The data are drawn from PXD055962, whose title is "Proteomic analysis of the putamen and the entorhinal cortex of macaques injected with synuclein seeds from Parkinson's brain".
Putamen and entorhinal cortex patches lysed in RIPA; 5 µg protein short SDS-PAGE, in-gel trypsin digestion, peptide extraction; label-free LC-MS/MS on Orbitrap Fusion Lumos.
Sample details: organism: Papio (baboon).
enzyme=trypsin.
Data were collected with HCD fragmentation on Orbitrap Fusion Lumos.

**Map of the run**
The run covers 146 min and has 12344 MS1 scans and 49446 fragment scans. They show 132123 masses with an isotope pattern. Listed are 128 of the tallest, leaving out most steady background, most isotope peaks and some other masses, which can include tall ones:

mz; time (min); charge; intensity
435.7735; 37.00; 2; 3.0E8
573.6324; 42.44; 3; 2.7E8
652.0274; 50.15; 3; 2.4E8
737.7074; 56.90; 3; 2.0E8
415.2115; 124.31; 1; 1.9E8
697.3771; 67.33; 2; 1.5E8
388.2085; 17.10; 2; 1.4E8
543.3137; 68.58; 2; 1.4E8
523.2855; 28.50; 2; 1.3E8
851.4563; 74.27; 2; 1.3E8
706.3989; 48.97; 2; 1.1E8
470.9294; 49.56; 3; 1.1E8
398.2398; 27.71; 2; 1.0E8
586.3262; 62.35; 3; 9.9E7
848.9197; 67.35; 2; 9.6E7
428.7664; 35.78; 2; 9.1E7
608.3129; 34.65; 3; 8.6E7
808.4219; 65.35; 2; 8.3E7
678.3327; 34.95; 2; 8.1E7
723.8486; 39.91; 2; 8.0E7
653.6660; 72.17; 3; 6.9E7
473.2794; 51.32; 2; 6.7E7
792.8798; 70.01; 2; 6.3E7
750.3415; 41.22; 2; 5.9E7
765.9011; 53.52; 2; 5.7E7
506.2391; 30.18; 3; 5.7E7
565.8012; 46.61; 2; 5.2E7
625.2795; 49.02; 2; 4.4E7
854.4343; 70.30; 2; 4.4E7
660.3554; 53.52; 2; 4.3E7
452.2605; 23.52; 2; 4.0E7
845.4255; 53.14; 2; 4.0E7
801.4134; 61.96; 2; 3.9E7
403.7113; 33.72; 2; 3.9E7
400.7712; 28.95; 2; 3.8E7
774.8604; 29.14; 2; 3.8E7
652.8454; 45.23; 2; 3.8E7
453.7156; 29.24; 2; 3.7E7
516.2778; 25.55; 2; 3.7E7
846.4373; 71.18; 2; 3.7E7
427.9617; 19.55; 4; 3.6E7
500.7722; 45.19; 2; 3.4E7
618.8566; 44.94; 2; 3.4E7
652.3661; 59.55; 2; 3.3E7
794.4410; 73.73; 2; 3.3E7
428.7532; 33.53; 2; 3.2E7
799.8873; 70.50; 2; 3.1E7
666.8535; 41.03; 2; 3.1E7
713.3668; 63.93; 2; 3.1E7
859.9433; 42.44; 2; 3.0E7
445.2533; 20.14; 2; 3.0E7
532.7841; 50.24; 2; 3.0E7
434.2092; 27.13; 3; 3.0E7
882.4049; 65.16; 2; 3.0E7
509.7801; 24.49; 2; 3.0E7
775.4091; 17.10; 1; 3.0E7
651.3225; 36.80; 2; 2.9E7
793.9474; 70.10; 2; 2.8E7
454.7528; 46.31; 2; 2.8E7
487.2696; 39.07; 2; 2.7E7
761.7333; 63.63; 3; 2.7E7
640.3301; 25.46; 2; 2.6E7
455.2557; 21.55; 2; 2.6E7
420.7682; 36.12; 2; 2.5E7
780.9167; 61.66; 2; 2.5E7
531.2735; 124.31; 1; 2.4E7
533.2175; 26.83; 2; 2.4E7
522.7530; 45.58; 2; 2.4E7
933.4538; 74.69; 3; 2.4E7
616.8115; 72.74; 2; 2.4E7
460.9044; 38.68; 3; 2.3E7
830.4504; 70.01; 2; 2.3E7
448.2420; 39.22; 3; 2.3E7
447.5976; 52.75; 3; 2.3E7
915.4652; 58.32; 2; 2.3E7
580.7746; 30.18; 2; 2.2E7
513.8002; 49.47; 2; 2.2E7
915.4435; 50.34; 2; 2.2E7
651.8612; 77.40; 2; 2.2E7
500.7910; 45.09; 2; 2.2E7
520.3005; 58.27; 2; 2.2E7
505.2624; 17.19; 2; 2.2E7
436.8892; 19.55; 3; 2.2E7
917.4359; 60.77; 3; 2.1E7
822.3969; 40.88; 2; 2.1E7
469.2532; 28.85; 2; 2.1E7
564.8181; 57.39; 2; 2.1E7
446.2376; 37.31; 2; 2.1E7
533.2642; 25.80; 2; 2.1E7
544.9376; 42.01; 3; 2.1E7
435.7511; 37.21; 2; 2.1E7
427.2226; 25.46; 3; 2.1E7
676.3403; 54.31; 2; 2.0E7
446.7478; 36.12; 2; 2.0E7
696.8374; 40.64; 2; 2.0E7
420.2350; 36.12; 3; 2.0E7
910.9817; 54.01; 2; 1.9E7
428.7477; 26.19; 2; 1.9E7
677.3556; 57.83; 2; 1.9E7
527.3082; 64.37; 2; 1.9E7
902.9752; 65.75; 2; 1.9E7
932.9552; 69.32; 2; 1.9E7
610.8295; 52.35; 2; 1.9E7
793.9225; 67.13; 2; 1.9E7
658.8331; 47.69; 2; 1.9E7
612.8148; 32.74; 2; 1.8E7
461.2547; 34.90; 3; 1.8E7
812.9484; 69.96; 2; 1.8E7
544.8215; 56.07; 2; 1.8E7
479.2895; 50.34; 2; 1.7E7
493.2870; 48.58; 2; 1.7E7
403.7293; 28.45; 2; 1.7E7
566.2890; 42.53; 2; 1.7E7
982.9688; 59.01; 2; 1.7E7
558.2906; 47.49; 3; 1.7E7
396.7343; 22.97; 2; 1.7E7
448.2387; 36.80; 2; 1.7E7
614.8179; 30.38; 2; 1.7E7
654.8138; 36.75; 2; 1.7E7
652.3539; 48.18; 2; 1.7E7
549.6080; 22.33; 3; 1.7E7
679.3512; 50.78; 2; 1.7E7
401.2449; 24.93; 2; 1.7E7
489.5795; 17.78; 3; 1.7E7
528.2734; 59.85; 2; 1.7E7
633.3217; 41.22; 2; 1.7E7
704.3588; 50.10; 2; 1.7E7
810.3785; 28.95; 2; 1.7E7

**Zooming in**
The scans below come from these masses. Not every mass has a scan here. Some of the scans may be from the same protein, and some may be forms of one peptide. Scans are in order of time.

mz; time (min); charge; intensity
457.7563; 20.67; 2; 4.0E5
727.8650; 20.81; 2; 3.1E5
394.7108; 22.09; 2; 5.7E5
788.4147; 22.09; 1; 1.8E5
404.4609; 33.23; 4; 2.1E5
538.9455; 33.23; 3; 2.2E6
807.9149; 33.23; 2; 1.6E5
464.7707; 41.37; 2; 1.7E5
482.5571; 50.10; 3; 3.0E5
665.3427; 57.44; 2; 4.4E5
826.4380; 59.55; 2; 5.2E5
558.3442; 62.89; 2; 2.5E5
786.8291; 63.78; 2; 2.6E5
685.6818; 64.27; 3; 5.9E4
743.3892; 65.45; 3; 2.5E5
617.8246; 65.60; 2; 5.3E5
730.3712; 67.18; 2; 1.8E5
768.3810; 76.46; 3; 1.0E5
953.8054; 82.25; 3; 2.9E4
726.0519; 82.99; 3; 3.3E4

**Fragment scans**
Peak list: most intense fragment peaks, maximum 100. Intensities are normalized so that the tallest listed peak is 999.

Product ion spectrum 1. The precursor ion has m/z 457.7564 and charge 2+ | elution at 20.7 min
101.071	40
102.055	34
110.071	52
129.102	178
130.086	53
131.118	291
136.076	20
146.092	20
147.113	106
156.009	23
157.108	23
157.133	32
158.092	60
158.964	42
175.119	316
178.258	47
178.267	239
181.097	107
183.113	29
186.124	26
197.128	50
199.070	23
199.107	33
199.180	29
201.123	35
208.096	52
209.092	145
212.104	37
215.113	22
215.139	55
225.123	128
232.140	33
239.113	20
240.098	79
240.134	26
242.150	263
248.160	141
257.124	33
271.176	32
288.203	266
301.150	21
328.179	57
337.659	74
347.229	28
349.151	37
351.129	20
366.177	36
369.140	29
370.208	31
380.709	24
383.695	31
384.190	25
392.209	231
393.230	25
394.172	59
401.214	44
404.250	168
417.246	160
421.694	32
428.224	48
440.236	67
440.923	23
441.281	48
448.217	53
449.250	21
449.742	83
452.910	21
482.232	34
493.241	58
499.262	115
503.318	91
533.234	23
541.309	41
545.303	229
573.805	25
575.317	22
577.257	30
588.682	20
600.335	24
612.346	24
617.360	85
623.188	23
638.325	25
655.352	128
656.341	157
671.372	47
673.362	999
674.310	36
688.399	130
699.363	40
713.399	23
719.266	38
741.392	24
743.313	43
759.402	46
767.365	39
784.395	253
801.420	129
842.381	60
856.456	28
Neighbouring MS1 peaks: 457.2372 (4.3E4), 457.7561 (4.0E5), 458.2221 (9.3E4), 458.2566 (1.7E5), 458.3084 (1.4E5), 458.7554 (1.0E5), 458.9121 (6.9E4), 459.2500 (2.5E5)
Leading candidate: LQQQELR
Match probability: 0.95
Source protein: Kinesin-like protein (KIF2A, A0A8I5NA89, Papio anubis)
Fragment assignments: {"673.362": "y5", "175.119": "y1", "288.203": "y2", "242.150": "b2", "784.395": "y6-17", "392.209": "y6-18^2", "545.303": "y4", "417.246": "y3", "656.341": "y5-17", "801.420": "y6", "655.352": "y5-18", "225.123": "b2-17", "158.092": "y1-17", "328.179": "y5-18^2", "401.214": "y6^2", "101.071": "Q immonium", "102.055": "E immonium", "257.124": "int. QQ", "271.176": "y2-17", "370.208": "b3", "157.108": "y1-18"}
Likely co-fragmented peptide: KGDEC[+57.0215]ELLGHSK (3+, m/z 458.22): y1 147.113, b2 186.124, b3 301.150, y4 428.224, y5 541.309, b6 719.266

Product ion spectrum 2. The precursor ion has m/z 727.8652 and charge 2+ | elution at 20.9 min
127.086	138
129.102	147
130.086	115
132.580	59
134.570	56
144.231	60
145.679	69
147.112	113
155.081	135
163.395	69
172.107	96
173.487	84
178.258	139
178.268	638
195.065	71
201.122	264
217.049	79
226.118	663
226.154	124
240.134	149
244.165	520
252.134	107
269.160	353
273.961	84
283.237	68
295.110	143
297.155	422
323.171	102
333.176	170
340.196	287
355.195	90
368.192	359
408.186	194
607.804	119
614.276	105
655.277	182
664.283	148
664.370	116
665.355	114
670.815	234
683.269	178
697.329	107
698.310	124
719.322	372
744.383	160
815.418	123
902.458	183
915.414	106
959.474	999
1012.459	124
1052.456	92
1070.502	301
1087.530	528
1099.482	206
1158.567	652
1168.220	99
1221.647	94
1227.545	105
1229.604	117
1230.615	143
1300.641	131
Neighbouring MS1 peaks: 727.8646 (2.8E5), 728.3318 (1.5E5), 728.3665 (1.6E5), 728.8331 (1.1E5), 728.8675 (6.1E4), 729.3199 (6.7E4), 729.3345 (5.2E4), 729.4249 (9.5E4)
Leading candidate: GPAAAQGSATAQAEPK
Match probability: 0.99
Source protein: Ubiquilin 2 (UBQLN2, A0A096N9W1, Papio anubis)
Fragment assignments: {"959.474": "y10", "226.118": "b3", "1158.567": "y12", "1087.530": "y11", "244.165": "y2", "297.155": "b4", "368.192": "b5", "269.160": "a4", "1070.502": "y11-17", "340.196": "a5", "902.458": "y9", "744.383": "y7", "240.134": "int. PAA", "129.102": "y1-18", "1230.615": "y13 isotope", "127.086": "a2", "155.081": "b2", "1300.641": "y14", "226.154": "y2-18", "815.418": "y8", "1229.604": "y13", "130.086": "y1-17", "147.112": "y1", "355.195": "y3-18"}

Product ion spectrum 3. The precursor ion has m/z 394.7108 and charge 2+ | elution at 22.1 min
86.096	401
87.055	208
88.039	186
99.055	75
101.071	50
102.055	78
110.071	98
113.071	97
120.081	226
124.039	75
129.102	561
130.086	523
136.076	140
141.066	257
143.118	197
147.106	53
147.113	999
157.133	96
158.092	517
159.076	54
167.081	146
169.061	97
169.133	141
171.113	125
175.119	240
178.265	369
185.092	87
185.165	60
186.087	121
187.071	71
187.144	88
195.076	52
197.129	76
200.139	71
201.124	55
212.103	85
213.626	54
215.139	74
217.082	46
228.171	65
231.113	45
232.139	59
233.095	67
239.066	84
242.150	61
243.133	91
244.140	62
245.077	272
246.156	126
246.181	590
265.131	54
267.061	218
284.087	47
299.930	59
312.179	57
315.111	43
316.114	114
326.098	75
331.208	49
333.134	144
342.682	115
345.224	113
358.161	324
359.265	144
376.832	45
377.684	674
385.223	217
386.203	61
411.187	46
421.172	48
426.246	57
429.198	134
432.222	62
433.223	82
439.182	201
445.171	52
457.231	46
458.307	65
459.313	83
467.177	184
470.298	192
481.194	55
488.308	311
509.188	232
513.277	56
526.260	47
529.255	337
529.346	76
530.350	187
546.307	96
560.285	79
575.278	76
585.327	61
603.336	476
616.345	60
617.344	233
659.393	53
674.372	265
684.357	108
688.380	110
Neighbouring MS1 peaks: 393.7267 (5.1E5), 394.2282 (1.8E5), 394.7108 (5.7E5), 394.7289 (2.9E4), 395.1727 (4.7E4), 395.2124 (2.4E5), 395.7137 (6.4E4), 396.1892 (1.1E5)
Leading candidate: NADELVK
Match probability: 0.99
Source protein: T-complex protein 1 subunit alpha (A0A096MSH4, Papio anubis)
Fragment assignments: {"147.113": "y1", "246.181": "y2", "129.102": "y1-18", "130.086": "y1-17", "158.092": "a2", "603.336": "y5", "86.096": "L/I immonium", "358.161": "int. DEL", "488.308": "y4", "674.372": "y6", "87.055": "a1", "470.298": "y4-18", "88.039": "D immonium", "359.265": "y3", "429.198": "int. ADEL", "186.087": "b2", "316.114": "int. ADE", "169.061": "b2-17", "102.055": "E immonium", "228.171": "y2-18", "585.327": "y5-18", "284.087": "b3-17", "457.231": "int. DELV"}

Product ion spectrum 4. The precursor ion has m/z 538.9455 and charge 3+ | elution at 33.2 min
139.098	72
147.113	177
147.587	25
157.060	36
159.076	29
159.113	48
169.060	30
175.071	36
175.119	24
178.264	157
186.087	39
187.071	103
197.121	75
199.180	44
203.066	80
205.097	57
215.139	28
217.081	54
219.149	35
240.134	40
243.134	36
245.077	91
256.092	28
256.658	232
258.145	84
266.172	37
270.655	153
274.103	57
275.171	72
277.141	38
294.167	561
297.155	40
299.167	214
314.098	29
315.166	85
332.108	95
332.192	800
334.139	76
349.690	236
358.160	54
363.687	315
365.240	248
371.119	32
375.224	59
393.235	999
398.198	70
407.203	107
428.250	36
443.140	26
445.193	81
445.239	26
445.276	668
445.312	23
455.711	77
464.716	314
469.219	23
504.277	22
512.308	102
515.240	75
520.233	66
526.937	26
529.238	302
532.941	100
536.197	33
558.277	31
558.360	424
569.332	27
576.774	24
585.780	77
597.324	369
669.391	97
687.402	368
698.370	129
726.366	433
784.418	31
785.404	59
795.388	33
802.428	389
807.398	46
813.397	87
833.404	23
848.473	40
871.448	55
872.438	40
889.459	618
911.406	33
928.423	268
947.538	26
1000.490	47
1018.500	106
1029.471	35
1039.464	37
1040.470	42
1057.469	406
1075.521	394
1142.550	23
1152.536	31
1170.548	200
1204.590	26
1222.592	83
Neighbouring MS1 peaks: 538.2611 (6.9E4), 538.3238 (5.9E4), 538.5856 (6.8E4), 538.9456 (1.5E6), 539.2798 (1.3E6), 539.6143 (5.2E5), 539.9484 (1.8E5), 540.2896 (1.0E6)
Leading candidate: RHVFGESDELIGQK
Match probability: 0.99
Source protein: Triosephosphate isomerase (A0A096NGJ9, Papio anubis)
Fragment assignments: {"393.235": "b3", "332.192": "y3", "445.276": "y4", "889.459": "y8", "294.167": "b2", "726.366": "b6", "558.360": "y5", "1057.469": "b9", "1075.521": "y10", "802.428": "y7", "597.324": "b5", "687.402": "y6", "363.687": "b6^2", "464.716": "b8^2", "529.238": "b9^2", "928.423": "b8", "365.240": "a3", "299.167": "b5^2", "1170.548": "b10", "147.113": "y1", "270.655": "b4^2", "698.370": "a6", "407.203": "b7^2", "1018.500": "y9", "187.071": "int. GE", "532.941": "parent-18^3", "669.391": "y6-18", "332.108": "int. ESD", "245.077": "int. DE", "813.397": "b7", "315.166": "y3-17", "258.145": "y2-17", "1222.592": "y11", "445.193": "int. SDEL", "203.066": "int. SD", "585.780": "b10^2", "455.711": "b8-18^2", "334.139": "int. FGE", "197.121": "b3^2", "275.171": "y2", "398.198": "b7-18^2", "520.233": "b9-18^2", "785.404": "y7-17", "375.224": "b3-18", "274.103": "int. GES", "205.097": "int. FG", "871.448": "y8-18", "217.081": "int. ES", "358.160": "int. DEL", "1000.490": "y9-18", "1040.470": "b9-18 isotope", "872.438": "y8-17", "186.087": "int. GQ", "277.141": "b2-17", "1039.464": "b9-18", "266.172": "a2", "243.134": "int. EL", "175.071": "int. SD-28", "428.250": "y4-17", "1029.471": "a9", "911.406": "b8-17", "795.388": "b7-18", "784.418": "y7-18", "1152.536": "b10-18", "169.060": "int. GE-18", "159.076": "int. GE-28", "314.098": "int. ESD-18", "256.092": "int. GES-18", "215.139": "int. EL-28", "569.332": "a5", "445.239": "y8^2", "1204.590": "y11-18", "147.587": "b2^2", "576.774": "b10-18^2", "1142.550": "a10"}

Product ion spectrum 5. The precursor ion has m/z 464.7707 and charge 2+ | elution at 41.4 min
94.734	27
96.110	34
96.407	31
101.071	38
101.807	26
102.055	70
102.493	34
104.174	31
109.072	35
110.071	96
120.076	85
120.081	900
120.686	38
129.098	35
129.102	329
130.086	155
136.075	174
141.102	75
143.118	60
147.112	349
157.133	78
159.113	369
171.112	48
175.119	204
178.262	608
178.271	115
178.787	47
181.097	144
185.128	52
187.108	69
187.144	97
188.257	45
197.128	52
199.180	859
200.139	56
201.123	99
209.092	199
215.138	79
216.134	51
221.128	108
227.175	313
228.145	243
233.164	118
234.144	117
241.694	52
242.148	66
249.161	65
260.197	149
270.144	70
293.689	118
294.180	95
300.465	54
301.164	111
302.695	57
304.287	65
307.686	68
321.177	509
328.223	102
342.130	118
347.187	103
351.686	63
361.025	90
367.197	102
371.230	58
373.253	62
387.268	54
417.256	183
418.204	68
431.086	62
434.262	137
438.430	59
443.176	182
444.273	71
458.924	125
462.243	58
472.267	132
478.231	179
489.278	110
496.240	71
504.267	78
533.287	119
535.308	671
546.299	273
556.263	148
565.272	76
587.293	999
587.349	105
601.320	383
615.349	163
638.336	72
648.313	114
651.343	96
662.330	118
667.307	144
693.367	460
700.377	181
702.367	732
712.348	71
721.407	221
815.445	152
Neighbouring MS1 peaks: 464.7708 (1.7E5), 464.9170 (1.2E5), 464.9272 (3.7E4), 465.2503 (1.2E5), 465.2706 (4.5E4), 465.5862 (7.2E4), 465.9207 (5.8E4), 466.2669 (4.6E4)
Leading candidate: LLTPDEIK
Match probability: 0.99
Source protein: Potassium channel tetramerization domain containing 16 (KCTD16, A0A096NRX9, Papio anubis)
Fragment assignments: {"199.180": "a2", "702.367": "y6", "601.320": "y5", "147.112": "y1", "129.102": "y1-18", "227.175": "b2", "443.176": "int. TPDE", "130.086": "y1-17", "815.445": "y7", "260.197": "y2", "342.130": "int. PDE", "301.164": "y5^2", "328.223": "b3", "504.267": "y4", "102.055": "E immonium", "351.686": "y6^2", "371.230": "y3-18"}
Likely co-fragmented peptide: RAPFDLFENRK (3+, m/z 464.92): b2 228.145, y3 417.256, b4 472.267, y4 546.299, b5 587.293, y5 693.367, b6 700.377

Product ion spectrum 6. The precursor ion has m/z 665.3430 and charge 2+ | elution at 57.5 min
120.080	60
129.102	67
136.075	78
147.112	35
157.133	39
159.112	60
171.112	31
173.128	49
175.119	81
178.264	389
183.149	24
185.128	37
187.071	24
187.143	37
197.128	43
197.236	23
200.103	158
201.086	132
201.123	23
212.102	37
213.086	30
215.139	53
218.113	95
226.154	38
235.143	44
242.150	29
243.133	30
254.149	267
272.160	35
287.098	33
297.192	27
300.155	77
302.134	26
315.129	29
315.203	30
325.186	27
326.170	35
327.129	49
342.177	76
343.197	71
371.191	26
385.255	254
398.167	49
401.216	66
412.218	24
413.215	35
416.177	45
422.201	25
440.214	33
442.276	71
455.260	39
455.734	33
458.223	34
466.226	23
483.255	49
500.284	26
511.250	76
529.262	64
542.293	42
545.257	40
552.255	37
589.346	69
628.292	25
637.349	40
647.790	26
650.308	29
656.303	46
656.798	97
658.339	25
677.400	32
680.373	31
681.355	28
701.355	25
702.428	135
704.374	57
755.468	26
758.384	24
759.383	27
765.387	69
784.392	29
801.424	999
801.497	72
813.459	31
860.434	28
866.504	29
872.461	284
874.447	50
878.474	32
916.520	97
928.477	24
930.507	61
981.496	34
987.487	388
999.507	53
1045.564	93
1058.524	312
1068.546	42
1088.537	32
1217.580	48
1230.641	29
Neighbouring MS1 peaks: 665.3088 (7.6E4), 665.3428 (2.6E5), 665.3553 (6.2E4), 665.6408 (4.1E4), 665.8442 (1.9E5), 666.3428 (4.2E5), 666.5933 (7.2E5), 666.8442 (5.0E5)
Leading candidate: GTIADAPGFDPLR
Match probability: 0.98
Source protein: Annexin (ANXA11, A0A8I5P103, Papio anubis)
Fragment assignments: {"801.424": "y7", "987.487": "y9", "1058.524": "y10", "872.461": "y8", "254.149": "b3-18", "385.255": "y3", "175.119": "y1", "300.155": "int. IAD", "511.250": "b6-18", "343.197": "b4", "401.216": "y7^2", "529.262": "b6", "120.080": "F immonium", "704.374": "y6", "215.139": "int. TI", "483.255": "y4-17", "197.128": "int. TI-18", "157.133": "int. IA-28", "187.143": "int. TI-28", "185.128": "int. IA", "326.170": "int. DPL", "272.160": "b3", "458.223": "b5", "440.214": "b5-18", "213.086": "int. DP", "315.203": "a4", "784.392": "y7-17", "325.186": "b4-18", "371.191": "int. IADA", "500.284": "y4", "187.071": "int. AD"}

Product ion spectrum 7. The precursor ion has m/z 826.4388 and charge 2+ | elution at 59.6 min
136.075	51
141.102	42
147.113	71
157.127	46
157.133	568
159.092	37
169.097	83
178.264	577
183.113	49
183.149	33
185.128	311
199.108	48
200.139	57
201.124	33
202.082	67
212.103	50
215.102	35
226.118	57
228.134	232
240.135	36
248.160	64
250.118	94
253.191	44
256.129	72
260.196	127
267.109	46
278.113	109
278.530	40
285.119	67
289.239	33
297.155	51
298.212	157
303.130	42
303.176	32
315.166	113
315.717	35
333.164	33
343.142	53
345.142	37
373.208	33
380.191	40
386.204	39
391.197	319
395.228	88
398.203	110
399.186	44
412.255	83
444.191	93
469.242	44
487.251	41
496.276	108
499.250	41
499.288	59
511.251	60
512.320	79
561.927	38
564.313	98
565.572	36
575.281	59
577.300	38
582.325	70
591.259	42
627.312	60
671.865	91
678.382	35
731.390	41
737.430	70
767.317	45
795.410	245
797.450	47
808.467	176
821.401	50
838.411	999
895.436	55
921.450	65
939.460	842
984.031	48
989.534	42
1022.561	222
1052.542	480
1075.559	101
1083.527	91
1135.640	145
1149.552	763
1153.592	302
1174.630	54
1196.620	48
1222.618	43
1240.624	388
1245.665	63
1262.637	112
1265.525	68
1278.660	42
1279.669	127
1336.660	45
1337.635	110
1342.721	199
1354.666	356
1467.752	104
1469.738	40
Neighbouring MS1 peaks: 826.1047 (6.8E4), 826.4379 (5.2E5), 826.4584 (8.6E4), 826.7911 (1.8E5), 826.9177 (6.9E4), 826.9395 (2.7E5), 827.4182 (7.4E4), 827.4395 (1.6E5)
Leading candidate: AIINSTITPNMTFTK
Match probability: 0.99
Source protein: Homer protein homolog 1 (HOMER1, A0A2I3MSS7, Papio anubis)
Fragment assignments: {"838.411": "y7", "939.460": "y8", "157.133": "a2", "1052.542": "y9", "1240.624": "y11", "1354.666": "y12", "185.128": "b2", "1153.592": "y10", "228.134": "int. IN", "298.212": "b3", "315.166": "int. INS", "1337.635": "y12-17", "496.276": "y4", "1467.752": "y13", "444.191": "int. TPNM", "395.228": "y3", "412.255": "b4", "147.113": "y1", "582.325": "b6-18", "202.082": "int. NS", "285.119": "int. NST-18", "921.450": "y8-18", "248.160": "y2", "627.312": "y5", "499.288": "b5", "200.139": "int. IN-28", "343.142": "int. PNM", "297.155": "int. INS-18", "212.103": "int. PN", "199.108": "int. TP", "1336.660": "y12-18", "1222.618": "y11-18", "591.259": "int. PNMTF", "303.130": "int. NST", "577.300": "y10^2"}

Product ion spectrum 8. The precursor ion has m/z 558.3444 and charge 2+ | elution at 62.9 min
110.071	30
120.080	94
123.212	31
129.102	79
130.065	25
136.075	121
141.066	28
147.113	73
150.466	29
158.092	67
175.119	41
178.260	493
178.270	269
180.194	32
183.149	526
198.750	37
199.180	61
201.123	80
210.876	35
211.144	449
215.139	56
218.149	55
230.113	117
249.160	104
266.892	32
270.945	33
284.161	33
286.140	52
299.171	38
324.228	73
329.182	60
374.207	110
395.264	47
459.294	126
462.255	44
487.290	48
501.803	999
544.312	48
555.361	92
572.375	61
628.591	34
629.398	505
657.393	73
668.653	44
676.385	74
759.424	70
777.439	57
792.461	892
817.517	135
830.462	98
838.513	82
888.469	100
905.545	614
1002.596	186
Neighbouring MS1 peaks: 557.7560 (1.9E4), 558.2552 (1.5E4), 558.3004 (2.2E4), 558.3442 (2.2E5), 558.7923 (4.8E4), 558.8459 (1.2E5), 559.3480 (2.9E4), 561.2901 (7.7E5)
Leading candidate: LPLYGLLQAK
Match probability: 0.99
Source protein: AVL9 cell migration associated (AVL9, A0A096P049, Papio anubis)
Fragment assignments: {"501.803": "y9^2", "792.461": "y7", "905.545": "y8", "183.149": "a2", "629.398": "y6", "211.144": "b2", "1002.596": "y9", "459.294": "y4", "136.075": "Y immonium", "374.207": "int. PLY", "201.123": "y2-17", "129.102": "y1-18", "324.228": "b3", "147.113": "y1", "657.393": "b6", "572.375": "y5", "329.182": "y3-17", "218.149": "y2", "487.290": "b4", "544.312": "b5"}

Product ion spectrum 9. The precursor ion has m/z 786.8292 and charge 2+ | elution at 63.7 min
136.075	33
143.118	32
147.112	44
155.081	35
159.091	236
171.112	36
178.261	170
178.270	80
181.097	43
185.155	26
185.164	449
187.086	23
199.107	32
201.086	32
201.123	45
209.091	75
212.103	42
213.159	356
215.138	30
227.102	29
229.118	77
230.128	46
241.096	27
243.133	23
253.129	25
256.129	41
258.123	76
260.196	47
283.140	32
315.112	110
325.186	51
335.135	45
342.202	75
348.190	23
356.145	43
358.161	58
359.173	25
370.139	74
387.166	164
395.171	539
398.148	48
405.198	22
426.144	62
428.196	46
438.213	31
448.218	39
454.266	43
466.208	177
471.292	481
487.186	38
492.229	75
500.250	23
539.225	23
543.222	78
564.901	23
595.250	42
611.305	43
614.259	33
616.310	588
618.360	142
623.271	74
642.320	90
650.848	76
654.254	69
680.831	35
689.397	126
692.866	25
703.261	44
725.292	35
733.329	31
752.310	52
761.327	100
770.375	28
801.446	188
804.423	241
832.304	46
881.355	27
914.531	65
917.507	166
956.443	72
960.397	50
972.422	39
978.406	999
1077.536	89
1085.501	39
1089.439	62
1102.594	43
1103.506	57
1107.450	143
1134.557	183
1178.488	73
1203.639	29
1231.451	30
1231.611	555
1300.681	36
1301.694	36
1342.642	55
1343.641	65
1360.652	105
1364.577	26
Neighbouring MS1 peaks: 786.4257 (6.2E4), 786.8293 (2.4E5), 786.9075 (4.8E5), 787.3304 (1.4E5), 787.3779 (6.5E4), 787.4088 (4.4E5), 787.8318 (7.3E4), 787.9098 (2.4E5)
Leading candidate: [-17.0265]-QPWAEPEEMSEEK
Match probability: 0.99
Source protein: Vesicular glutamate transporter 1 (SLC17A7, A0A0A0MUK5, Papio anubis)
Fragment assignments: {"978.406": "y8", "395.171": "b3", "159.091": "W immonium", "466.208": "b4", "387.166": "int. WAE", "1107.450": "y9", "209.091": "b2", "492.229": "y4", "623.271": "y5", "1178.488": "y10", "1089.439": "y9-18", "752.310": "y6", "960.397": "y8-18", "703.261": "int. PEEMSE", "147.112": "y1", "181.097": "a2", "356.145": "int. EPE", "595.250": "b5", "487.186": "int. PEEM", "438.213": "a4", "881.355": "y7", "1364.577": "y11", "405.198": "y3"}
Likely co-fragmented peptide: GLTPTGMLPSGVLSGGK (2+, m/z 786.43): b2 171.112, y4 348.190, y9 801.446, y10 914.531, y12 1102.594, y13 1203.639

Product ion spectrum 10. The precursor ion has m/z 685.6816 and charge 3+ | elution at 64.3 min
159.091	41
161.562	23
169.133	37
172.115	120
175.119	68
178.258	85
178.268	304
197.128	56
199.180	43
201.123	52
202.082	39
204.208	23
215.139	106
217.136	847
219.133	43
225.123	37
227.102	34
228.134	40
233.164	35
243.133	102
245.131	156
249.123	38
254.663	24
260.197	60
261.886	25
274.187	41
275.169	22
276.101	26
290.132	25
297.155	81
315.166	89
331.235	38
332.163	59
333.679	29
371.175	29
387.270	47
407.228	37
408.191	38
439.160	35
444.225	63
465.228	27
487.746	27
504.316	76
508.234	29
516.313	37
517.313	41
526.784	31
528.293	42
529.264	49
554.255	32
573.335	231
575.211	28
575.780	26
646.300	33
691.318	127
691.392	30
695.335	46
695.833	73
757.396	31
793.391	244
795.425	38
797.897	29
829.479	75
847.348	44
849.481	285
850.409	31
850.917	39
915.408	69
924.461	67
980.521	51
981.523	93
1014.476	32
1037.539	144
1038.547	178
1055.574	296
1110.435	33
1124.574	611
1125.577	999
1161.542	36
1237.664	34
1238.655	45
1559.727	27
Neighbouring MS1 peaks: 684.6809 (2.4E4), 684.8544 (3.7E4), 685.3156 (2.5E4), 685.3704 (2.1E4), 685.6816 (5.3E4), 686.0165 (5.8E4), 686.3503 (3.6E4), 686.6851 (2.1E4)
Leading candidate: ELLNPVVEFVSHPSATC[+57.0215]R
Match probability: 0.90
Source protein: DNA-dependent protein kinase catalytic subunit (PRKDC, A0A096NQQ5, Papio anubis)
Fragment assignments: {"793.391": "y14^2", "691.318": "y6", "215.139": "a2", "243.133": "b2", "695.833": "y12^2 isotope", "915.408": "y8", "175.119": "y1", "695.335": "y12^2", "850.917": "y15^2 isotope", "225.123": "b2-18", "1161.542": "y10", "1014.476": "y9", "850.409": "y15^2"}
Likely co-fragmented peptide: MISGMYLGEIVR (2+, m/z 684.85): b2 245.131, y2 274.187, b3 332.163, y3 387.270, y4 516.313, y5 573.335, y7 849.481, y8 980.521, y9 1037.539, y10 1124.574, y11 1237.664

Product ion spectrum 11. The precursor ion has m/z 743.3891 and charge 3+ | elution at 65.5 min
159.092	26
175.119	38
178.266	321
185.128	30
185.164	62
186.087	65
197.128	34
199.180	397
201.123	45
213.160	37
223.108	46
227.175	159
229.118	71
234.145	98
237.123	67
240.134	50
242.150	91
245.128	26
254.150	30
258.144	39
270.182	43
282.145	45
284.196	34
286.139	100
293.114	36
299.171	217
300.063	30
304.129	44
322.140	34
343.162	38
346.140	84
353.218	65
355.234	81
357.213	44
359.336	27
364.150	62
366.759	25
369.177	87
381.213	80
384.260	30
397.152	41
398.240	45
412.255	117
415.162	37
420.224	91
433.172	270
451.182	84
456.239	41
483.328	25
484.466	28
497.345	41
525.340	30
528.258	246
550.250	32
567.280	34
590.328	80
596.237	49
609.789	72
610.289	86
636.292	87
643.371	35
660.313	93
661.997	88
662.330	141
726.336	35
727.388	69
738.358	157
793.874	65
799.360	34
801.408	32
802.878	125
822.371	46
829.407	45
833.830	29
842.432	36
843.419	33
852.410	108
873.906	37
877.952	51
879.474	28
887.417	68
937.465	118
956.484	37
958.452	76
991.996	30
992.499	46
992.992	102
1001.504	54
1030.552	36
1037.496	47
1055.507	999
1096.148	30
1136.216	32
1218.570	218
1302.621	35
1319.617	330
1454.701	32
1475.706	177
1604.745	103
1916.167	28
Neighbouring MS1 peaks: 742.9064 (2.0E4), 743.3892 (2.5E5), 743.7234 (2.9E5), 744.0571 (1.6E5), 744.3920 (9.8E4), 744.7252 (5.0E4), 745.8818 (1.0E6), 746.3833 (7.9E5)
Leading candidate: ILQGLVEGVTYPAC[+57.0215]HGIWSK
Match probability: 0.99
Source protein: Vesicular glutamate transporter 1 (SLC17A7, A0A0A0MUK5, Papio anubis)
Fragment assignments: {"1055.507": "y9", "199.180": "a2", "1319.617": "y11", "528.258": "y9^2", "1218.570": "y10", "299.171": "int. LQG", "1475.706": "y13", "227.175": "b2", "738.358": "y13^2", "802.878": "y14^2", "937.465": "y17^2", "412.255": "b4", "852.410": "y15^2", "1604.745": "y14", "286.139": "int. VEG", "234.145": "y2", "660.313": "y11^2", "420.224": "y3", "242.150": "int. LQ", "636.292": "int. PAC[+57.0215]HGI", "610.289": "y10^2 isotope", "355.234": "b3", "590.328": "y5", "958.452": "y8", "609.789": "y10^2", "229.118": "int. VE", "727.388": "y6", "887.417": "y7", "186.087": "int. QG", "793.874": "y14-18^2", "185.164": "int. LV-28", "1001.504": "y18^2", "240.134": "int. GVT-18", "1037.496": "y9-18", "398.240": "int. QGLV", "201.123": "int. VT", "270.182": "int. GLV", "497.345": "a5", "258.144": "int. GVT", "213.160": "int. LV", "384.260": "a4", "525.340": "b5", "159.092": "W immonium"}

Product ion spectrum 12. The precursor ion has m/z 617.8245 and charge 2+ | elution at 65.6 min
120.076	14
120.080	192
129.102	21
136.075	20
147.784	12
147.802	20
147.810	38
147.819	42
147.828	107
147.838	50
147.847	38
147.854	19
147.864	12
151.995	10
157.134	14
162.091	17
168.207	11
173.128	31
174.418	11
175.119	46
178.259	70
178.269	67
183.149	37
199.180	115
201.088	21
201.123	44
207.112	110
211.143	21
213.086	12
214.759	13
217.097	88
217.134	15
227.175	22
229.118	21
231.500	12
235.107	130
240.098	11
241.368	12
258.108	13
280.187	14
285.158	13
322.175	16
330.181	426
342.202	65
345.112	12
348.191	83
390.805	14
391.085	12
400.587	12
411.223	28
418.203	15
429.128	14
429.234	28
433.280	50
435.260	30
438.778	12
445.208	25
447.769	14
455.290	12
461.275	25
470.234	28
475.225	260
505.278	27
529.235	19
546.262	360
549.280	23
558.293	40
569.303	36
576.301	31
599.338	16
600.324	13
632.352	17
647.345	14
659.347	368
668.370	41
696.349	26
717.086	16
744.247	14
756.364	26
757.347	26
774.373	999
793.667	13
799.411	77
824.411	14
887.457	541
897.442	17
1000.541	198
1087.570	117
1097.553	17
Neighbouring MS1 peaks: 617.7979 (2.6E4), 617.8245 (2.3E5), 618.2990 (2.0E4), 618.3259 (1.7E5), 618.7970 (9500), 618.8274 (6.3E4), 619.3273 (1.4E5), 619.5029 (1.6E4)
Leading candidate: FSLIDLAGNER
Match probability: 0.99
Source protein: Kinesin-like protein (KIF2A, A0A8I5NA89, Papio anubis)
Fragment assignments: {"774.373": "y7", "887.457": "y8", "330.181": "y6^2", "659.347": "y6", "546.262": "y5", "475.225": "y4", "1000.541": "y9", "120.080": "F immonium", "235.107": "b2", "1087.570": "y10", "199.180": "int. LI-28", "207.112": "a2", "217.097": "b2-18", "348.191": "b3", "342.202": "int. LID", "433.280": "a4", "175.119": "y1", "201.123": "int. SL", "558.293": "b5-18", "173.128": "int. SL-28", "576.301": "b5", "429.234": "int. SLID", "757.347": "y7-17", "756.364": "y7-18", "461.275": "b4", "227.175": "int. LI", "229.118": "int. ID", "529.235": "y5-17", "418.203": "y3"}

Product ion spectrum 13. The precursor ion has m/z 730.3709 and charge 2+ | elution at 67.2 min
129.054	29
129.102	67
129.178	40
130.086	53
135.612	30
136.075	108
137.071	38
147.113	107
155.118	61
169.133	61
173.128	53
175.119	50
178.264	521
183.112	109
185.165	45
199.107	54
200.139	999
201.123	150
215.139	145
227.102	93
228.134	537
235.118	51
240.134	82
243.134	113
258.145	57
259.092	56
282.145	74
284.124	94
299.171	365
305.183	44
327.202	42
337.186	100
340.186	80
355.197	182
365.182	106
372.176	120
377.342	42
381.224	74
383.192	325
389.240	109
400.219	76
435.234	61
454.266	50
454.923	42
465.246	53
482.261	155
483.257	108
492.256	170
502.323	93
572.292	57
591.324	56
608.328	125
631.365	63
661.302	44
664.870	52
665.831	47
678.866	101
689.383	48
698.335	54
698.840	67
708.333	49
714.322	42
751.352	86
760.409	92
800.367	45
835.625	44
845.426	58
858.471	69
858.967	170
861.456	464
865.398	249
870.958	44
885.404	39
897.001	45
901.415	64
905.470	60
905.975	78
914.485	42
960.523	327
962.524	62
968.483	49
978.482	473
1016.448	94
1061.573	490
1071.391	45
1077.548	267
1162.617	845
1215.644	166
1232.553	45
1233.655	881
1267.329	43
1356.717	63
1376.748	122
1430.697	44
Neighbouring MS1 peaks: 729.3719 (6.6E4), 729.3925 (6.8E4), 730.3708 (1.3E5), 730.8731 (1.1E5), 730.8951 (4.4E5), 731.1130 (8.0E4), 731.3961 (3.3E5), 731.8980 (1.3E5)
Leading candidate: [-17.0265]-QATVVLNC[+57.0215]VGPYR
Match probability: 0.99
Source protein: Saccharopine dehydrogenase-like oxidoreductase (SCCPDH, A0A096MZJ9, Papio anubis)
Fragment assignments: {"978.482": "y8", "383.192": "b4", "1077.548": "y9", "865.398": "y7", "355.197": "a4", "492.256": "y4", "482.261": "b5", "136.075": "Y immonium", "365.182": "b4-18", "284.124": "b3", "751.352": "y6", "435.234": "y3", "591.324": "y5", "454.266": "a5", "175.119": "y1", "968.483": "b9"}
Likely co-fragmented peptide: NLATTVTEEILEK (2+, m/z 730.90): y1 147.113, b2 228.134, b3 299.171, y3 389.240, b4 400.219, y4 502.323, y5 631.365, y6 760.409, y7 861.456, y8 960.523, y9 1061.573, y10 1162.617, y11 1233.655

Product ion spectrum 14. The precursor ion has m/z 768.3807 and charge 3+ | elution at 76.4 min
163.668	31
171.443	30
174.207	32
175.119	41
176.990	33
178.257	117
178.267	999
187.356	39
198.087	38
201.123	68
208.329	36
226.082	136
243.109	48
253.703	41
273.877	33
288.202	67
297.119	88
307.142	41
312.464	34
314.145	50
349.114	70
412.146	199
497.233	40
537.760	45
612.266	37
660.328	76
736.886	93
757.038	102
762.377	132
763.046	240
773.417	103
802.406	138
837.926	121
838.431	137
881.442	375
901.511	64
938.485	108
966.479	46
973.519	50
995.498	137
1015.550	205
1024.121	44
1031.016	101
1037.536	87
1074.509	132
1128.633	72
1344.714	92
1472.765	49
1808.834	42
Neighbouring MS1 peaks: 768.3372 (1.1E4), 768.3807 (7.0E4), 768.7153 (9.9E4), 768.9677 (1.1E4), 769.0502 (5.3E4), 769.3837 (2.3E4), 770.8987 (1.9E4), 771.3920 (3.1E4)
Leading candidate: QNADISAMQDTINKLENELR
Match probability: 0.99
Source protein: Neurofilament light polypeptide (NEFL, A0A096NG79, Papio anubis)
Fragment assignments: {"881.442": "y15^2", "1015.550": "y8", "412.146": "b4-17", "802.406": "y13^2", "838.431": "y14^2 isotope", "995.498": "y17^2", "226.082": "b2-17", "762.377": "parent-18^3", "837.926": "y14^2", "773.417": "y6", "1031.016": "y18^2", "736.886": "y12^2", "1344.714": "y11", "297.119": "b3-17", "660.328": "y5", "1128.633": "y9", "201.123": "int. IS", "288.202": "y2", "901.511": "y7", "314.145": "b3", "1472.765": "y12", "243.109": "b2", "175.119": "y1", "612.266": "b6-17"}

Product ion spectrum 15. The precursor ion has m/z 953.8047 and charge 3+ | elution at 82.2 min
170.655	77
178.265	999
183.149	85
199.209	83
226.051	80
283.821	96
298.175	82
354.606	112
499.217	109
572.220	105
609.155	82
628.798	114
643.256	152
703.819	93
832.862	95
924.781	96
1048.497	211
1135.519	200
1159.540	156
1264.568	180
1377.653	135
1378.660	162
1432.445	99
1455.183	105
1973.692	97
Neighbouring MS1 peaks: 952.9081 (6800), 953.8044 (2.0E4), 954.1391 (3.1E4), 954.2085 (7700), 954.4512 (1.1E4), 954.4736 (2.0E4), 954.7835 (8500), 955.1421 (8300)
Leading candidate: DSENKGPAFVNPLILESPEEEELFR
Match probability: 0.90
Source protein: Acyl-CoA thioesterase 9 (ACOT9, A0A2I3N1Y9, Papio anubis)
Fragment assignments: {"1048.497": "y8", "1135.519": "y9", "1264.568": "y10", "1378.660": "y11 isotope", "1159.540": "b11", "1377.653": "y11", "628.798": "b12^2"}

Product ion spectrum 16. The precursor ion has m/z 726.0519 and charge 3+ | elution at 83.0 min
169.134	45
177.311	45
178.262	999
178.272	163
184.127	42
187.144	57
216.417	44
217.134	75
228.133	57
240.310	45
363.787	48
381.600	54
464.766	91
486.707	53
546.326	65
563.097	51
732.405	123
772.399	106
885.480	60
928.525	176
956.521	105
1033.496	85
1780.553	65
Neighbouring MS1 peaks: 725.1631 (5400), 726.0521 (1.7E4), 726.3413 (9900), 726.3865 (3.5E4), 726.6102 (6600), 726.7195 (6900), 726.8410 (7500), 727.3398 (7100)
Leading candidate: DWSK[+57.0215]VVLAYEPVWAIGTGK
Match probability: 0.15
Could also be: [+57.0215]-DWSKVVLAYEPVWAIGTGK (confidence 0.15)
Source protein: Triosephosphate isomerase (A0A096NGJ9, Papio anubis), if the peptide is right
Fragment assignments under the best match: {"928.525": "y9", "732.405": "y7", "772.399": "b6", "956.521": "b8", "464.766": "y9^2", "546.326": "y6", "885.480": "b7"}

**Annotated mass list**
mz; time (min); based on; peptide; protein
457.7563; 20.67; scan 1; LQQQELR; KIF2A
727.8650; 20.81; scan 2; GPAAAQGSATAQAEPK; UBQLN2
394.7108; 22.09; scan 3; NADELVK; T-complex protein 1 subunit alpha (A0A096MSH4)
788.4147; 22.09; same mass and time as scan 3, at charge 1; NADELVK; T-complex protein 1 subunit alpha (A0A096MSH4)
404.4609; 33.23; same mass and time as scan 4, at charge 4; RHVFGESDELIGQK; Triosephosphate isomerase (A0A096NGJ9)
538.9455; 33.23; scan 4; RHVFGESDELIGQK; Triosephosphate isomerase (A0A096NGJ9)
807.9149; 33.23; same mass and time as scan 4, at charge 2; RHVFGESDELIGQK; Triosephosphate isomerase (A0A096NGJ9)
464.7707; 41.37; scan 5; LLTPDEIK; KCTD16
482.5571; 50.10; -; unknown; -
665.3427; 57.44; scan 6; GTIADAPGFDPLR; ANXA11
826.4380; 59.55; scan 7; AIINSTITPNMTFTK; HOMER1
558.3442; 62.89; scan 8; LPLYGLLQAK; AVL9
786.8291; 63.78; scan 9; [-17.0265]-QPWAEPEEMSEEK; SLC17A7
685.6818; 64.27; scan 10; ELLNPVVEFVSHPSATC[+57.0215]R; PRKDC
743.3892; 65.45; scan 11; ILQGLVEGVTYPAC[+57.0215]HGIWSK; SLC17A7
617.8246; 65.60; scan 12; FSLIDLAGNER; KIF2A
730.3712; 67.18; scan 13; [-17.0265]-QATVVLNC[+57.0215]VGPYR; SCCPDH
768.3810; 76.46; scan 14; QNADISAMQDTINKLENELR; NEFL
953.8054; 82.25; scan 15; DSENKGPAFVNPLILESPEEEELFR; ACOT9
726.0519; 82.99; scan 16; DWSK[+57.0215]VVLAYEPVWAIGTGK (only a guess); Triosephosphate isomerase (A0A096NGJ9), if the peptide is right

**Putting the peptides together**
- Scans 1 and 12: 2 peptides of Kinesin-like protein (KIF2A, A0A8I5NA89, Papio anubis). These scans cover residues 180-186 and 458-468 of its 749 residues.
- Scans 9 and 11: 2 peptides of Vesicular glutamate transporter 1 (SLC17A7, A0A0A0MUK5, Papio anubis). These scans cover residues 177-196 and 495-507 of its 560 residues.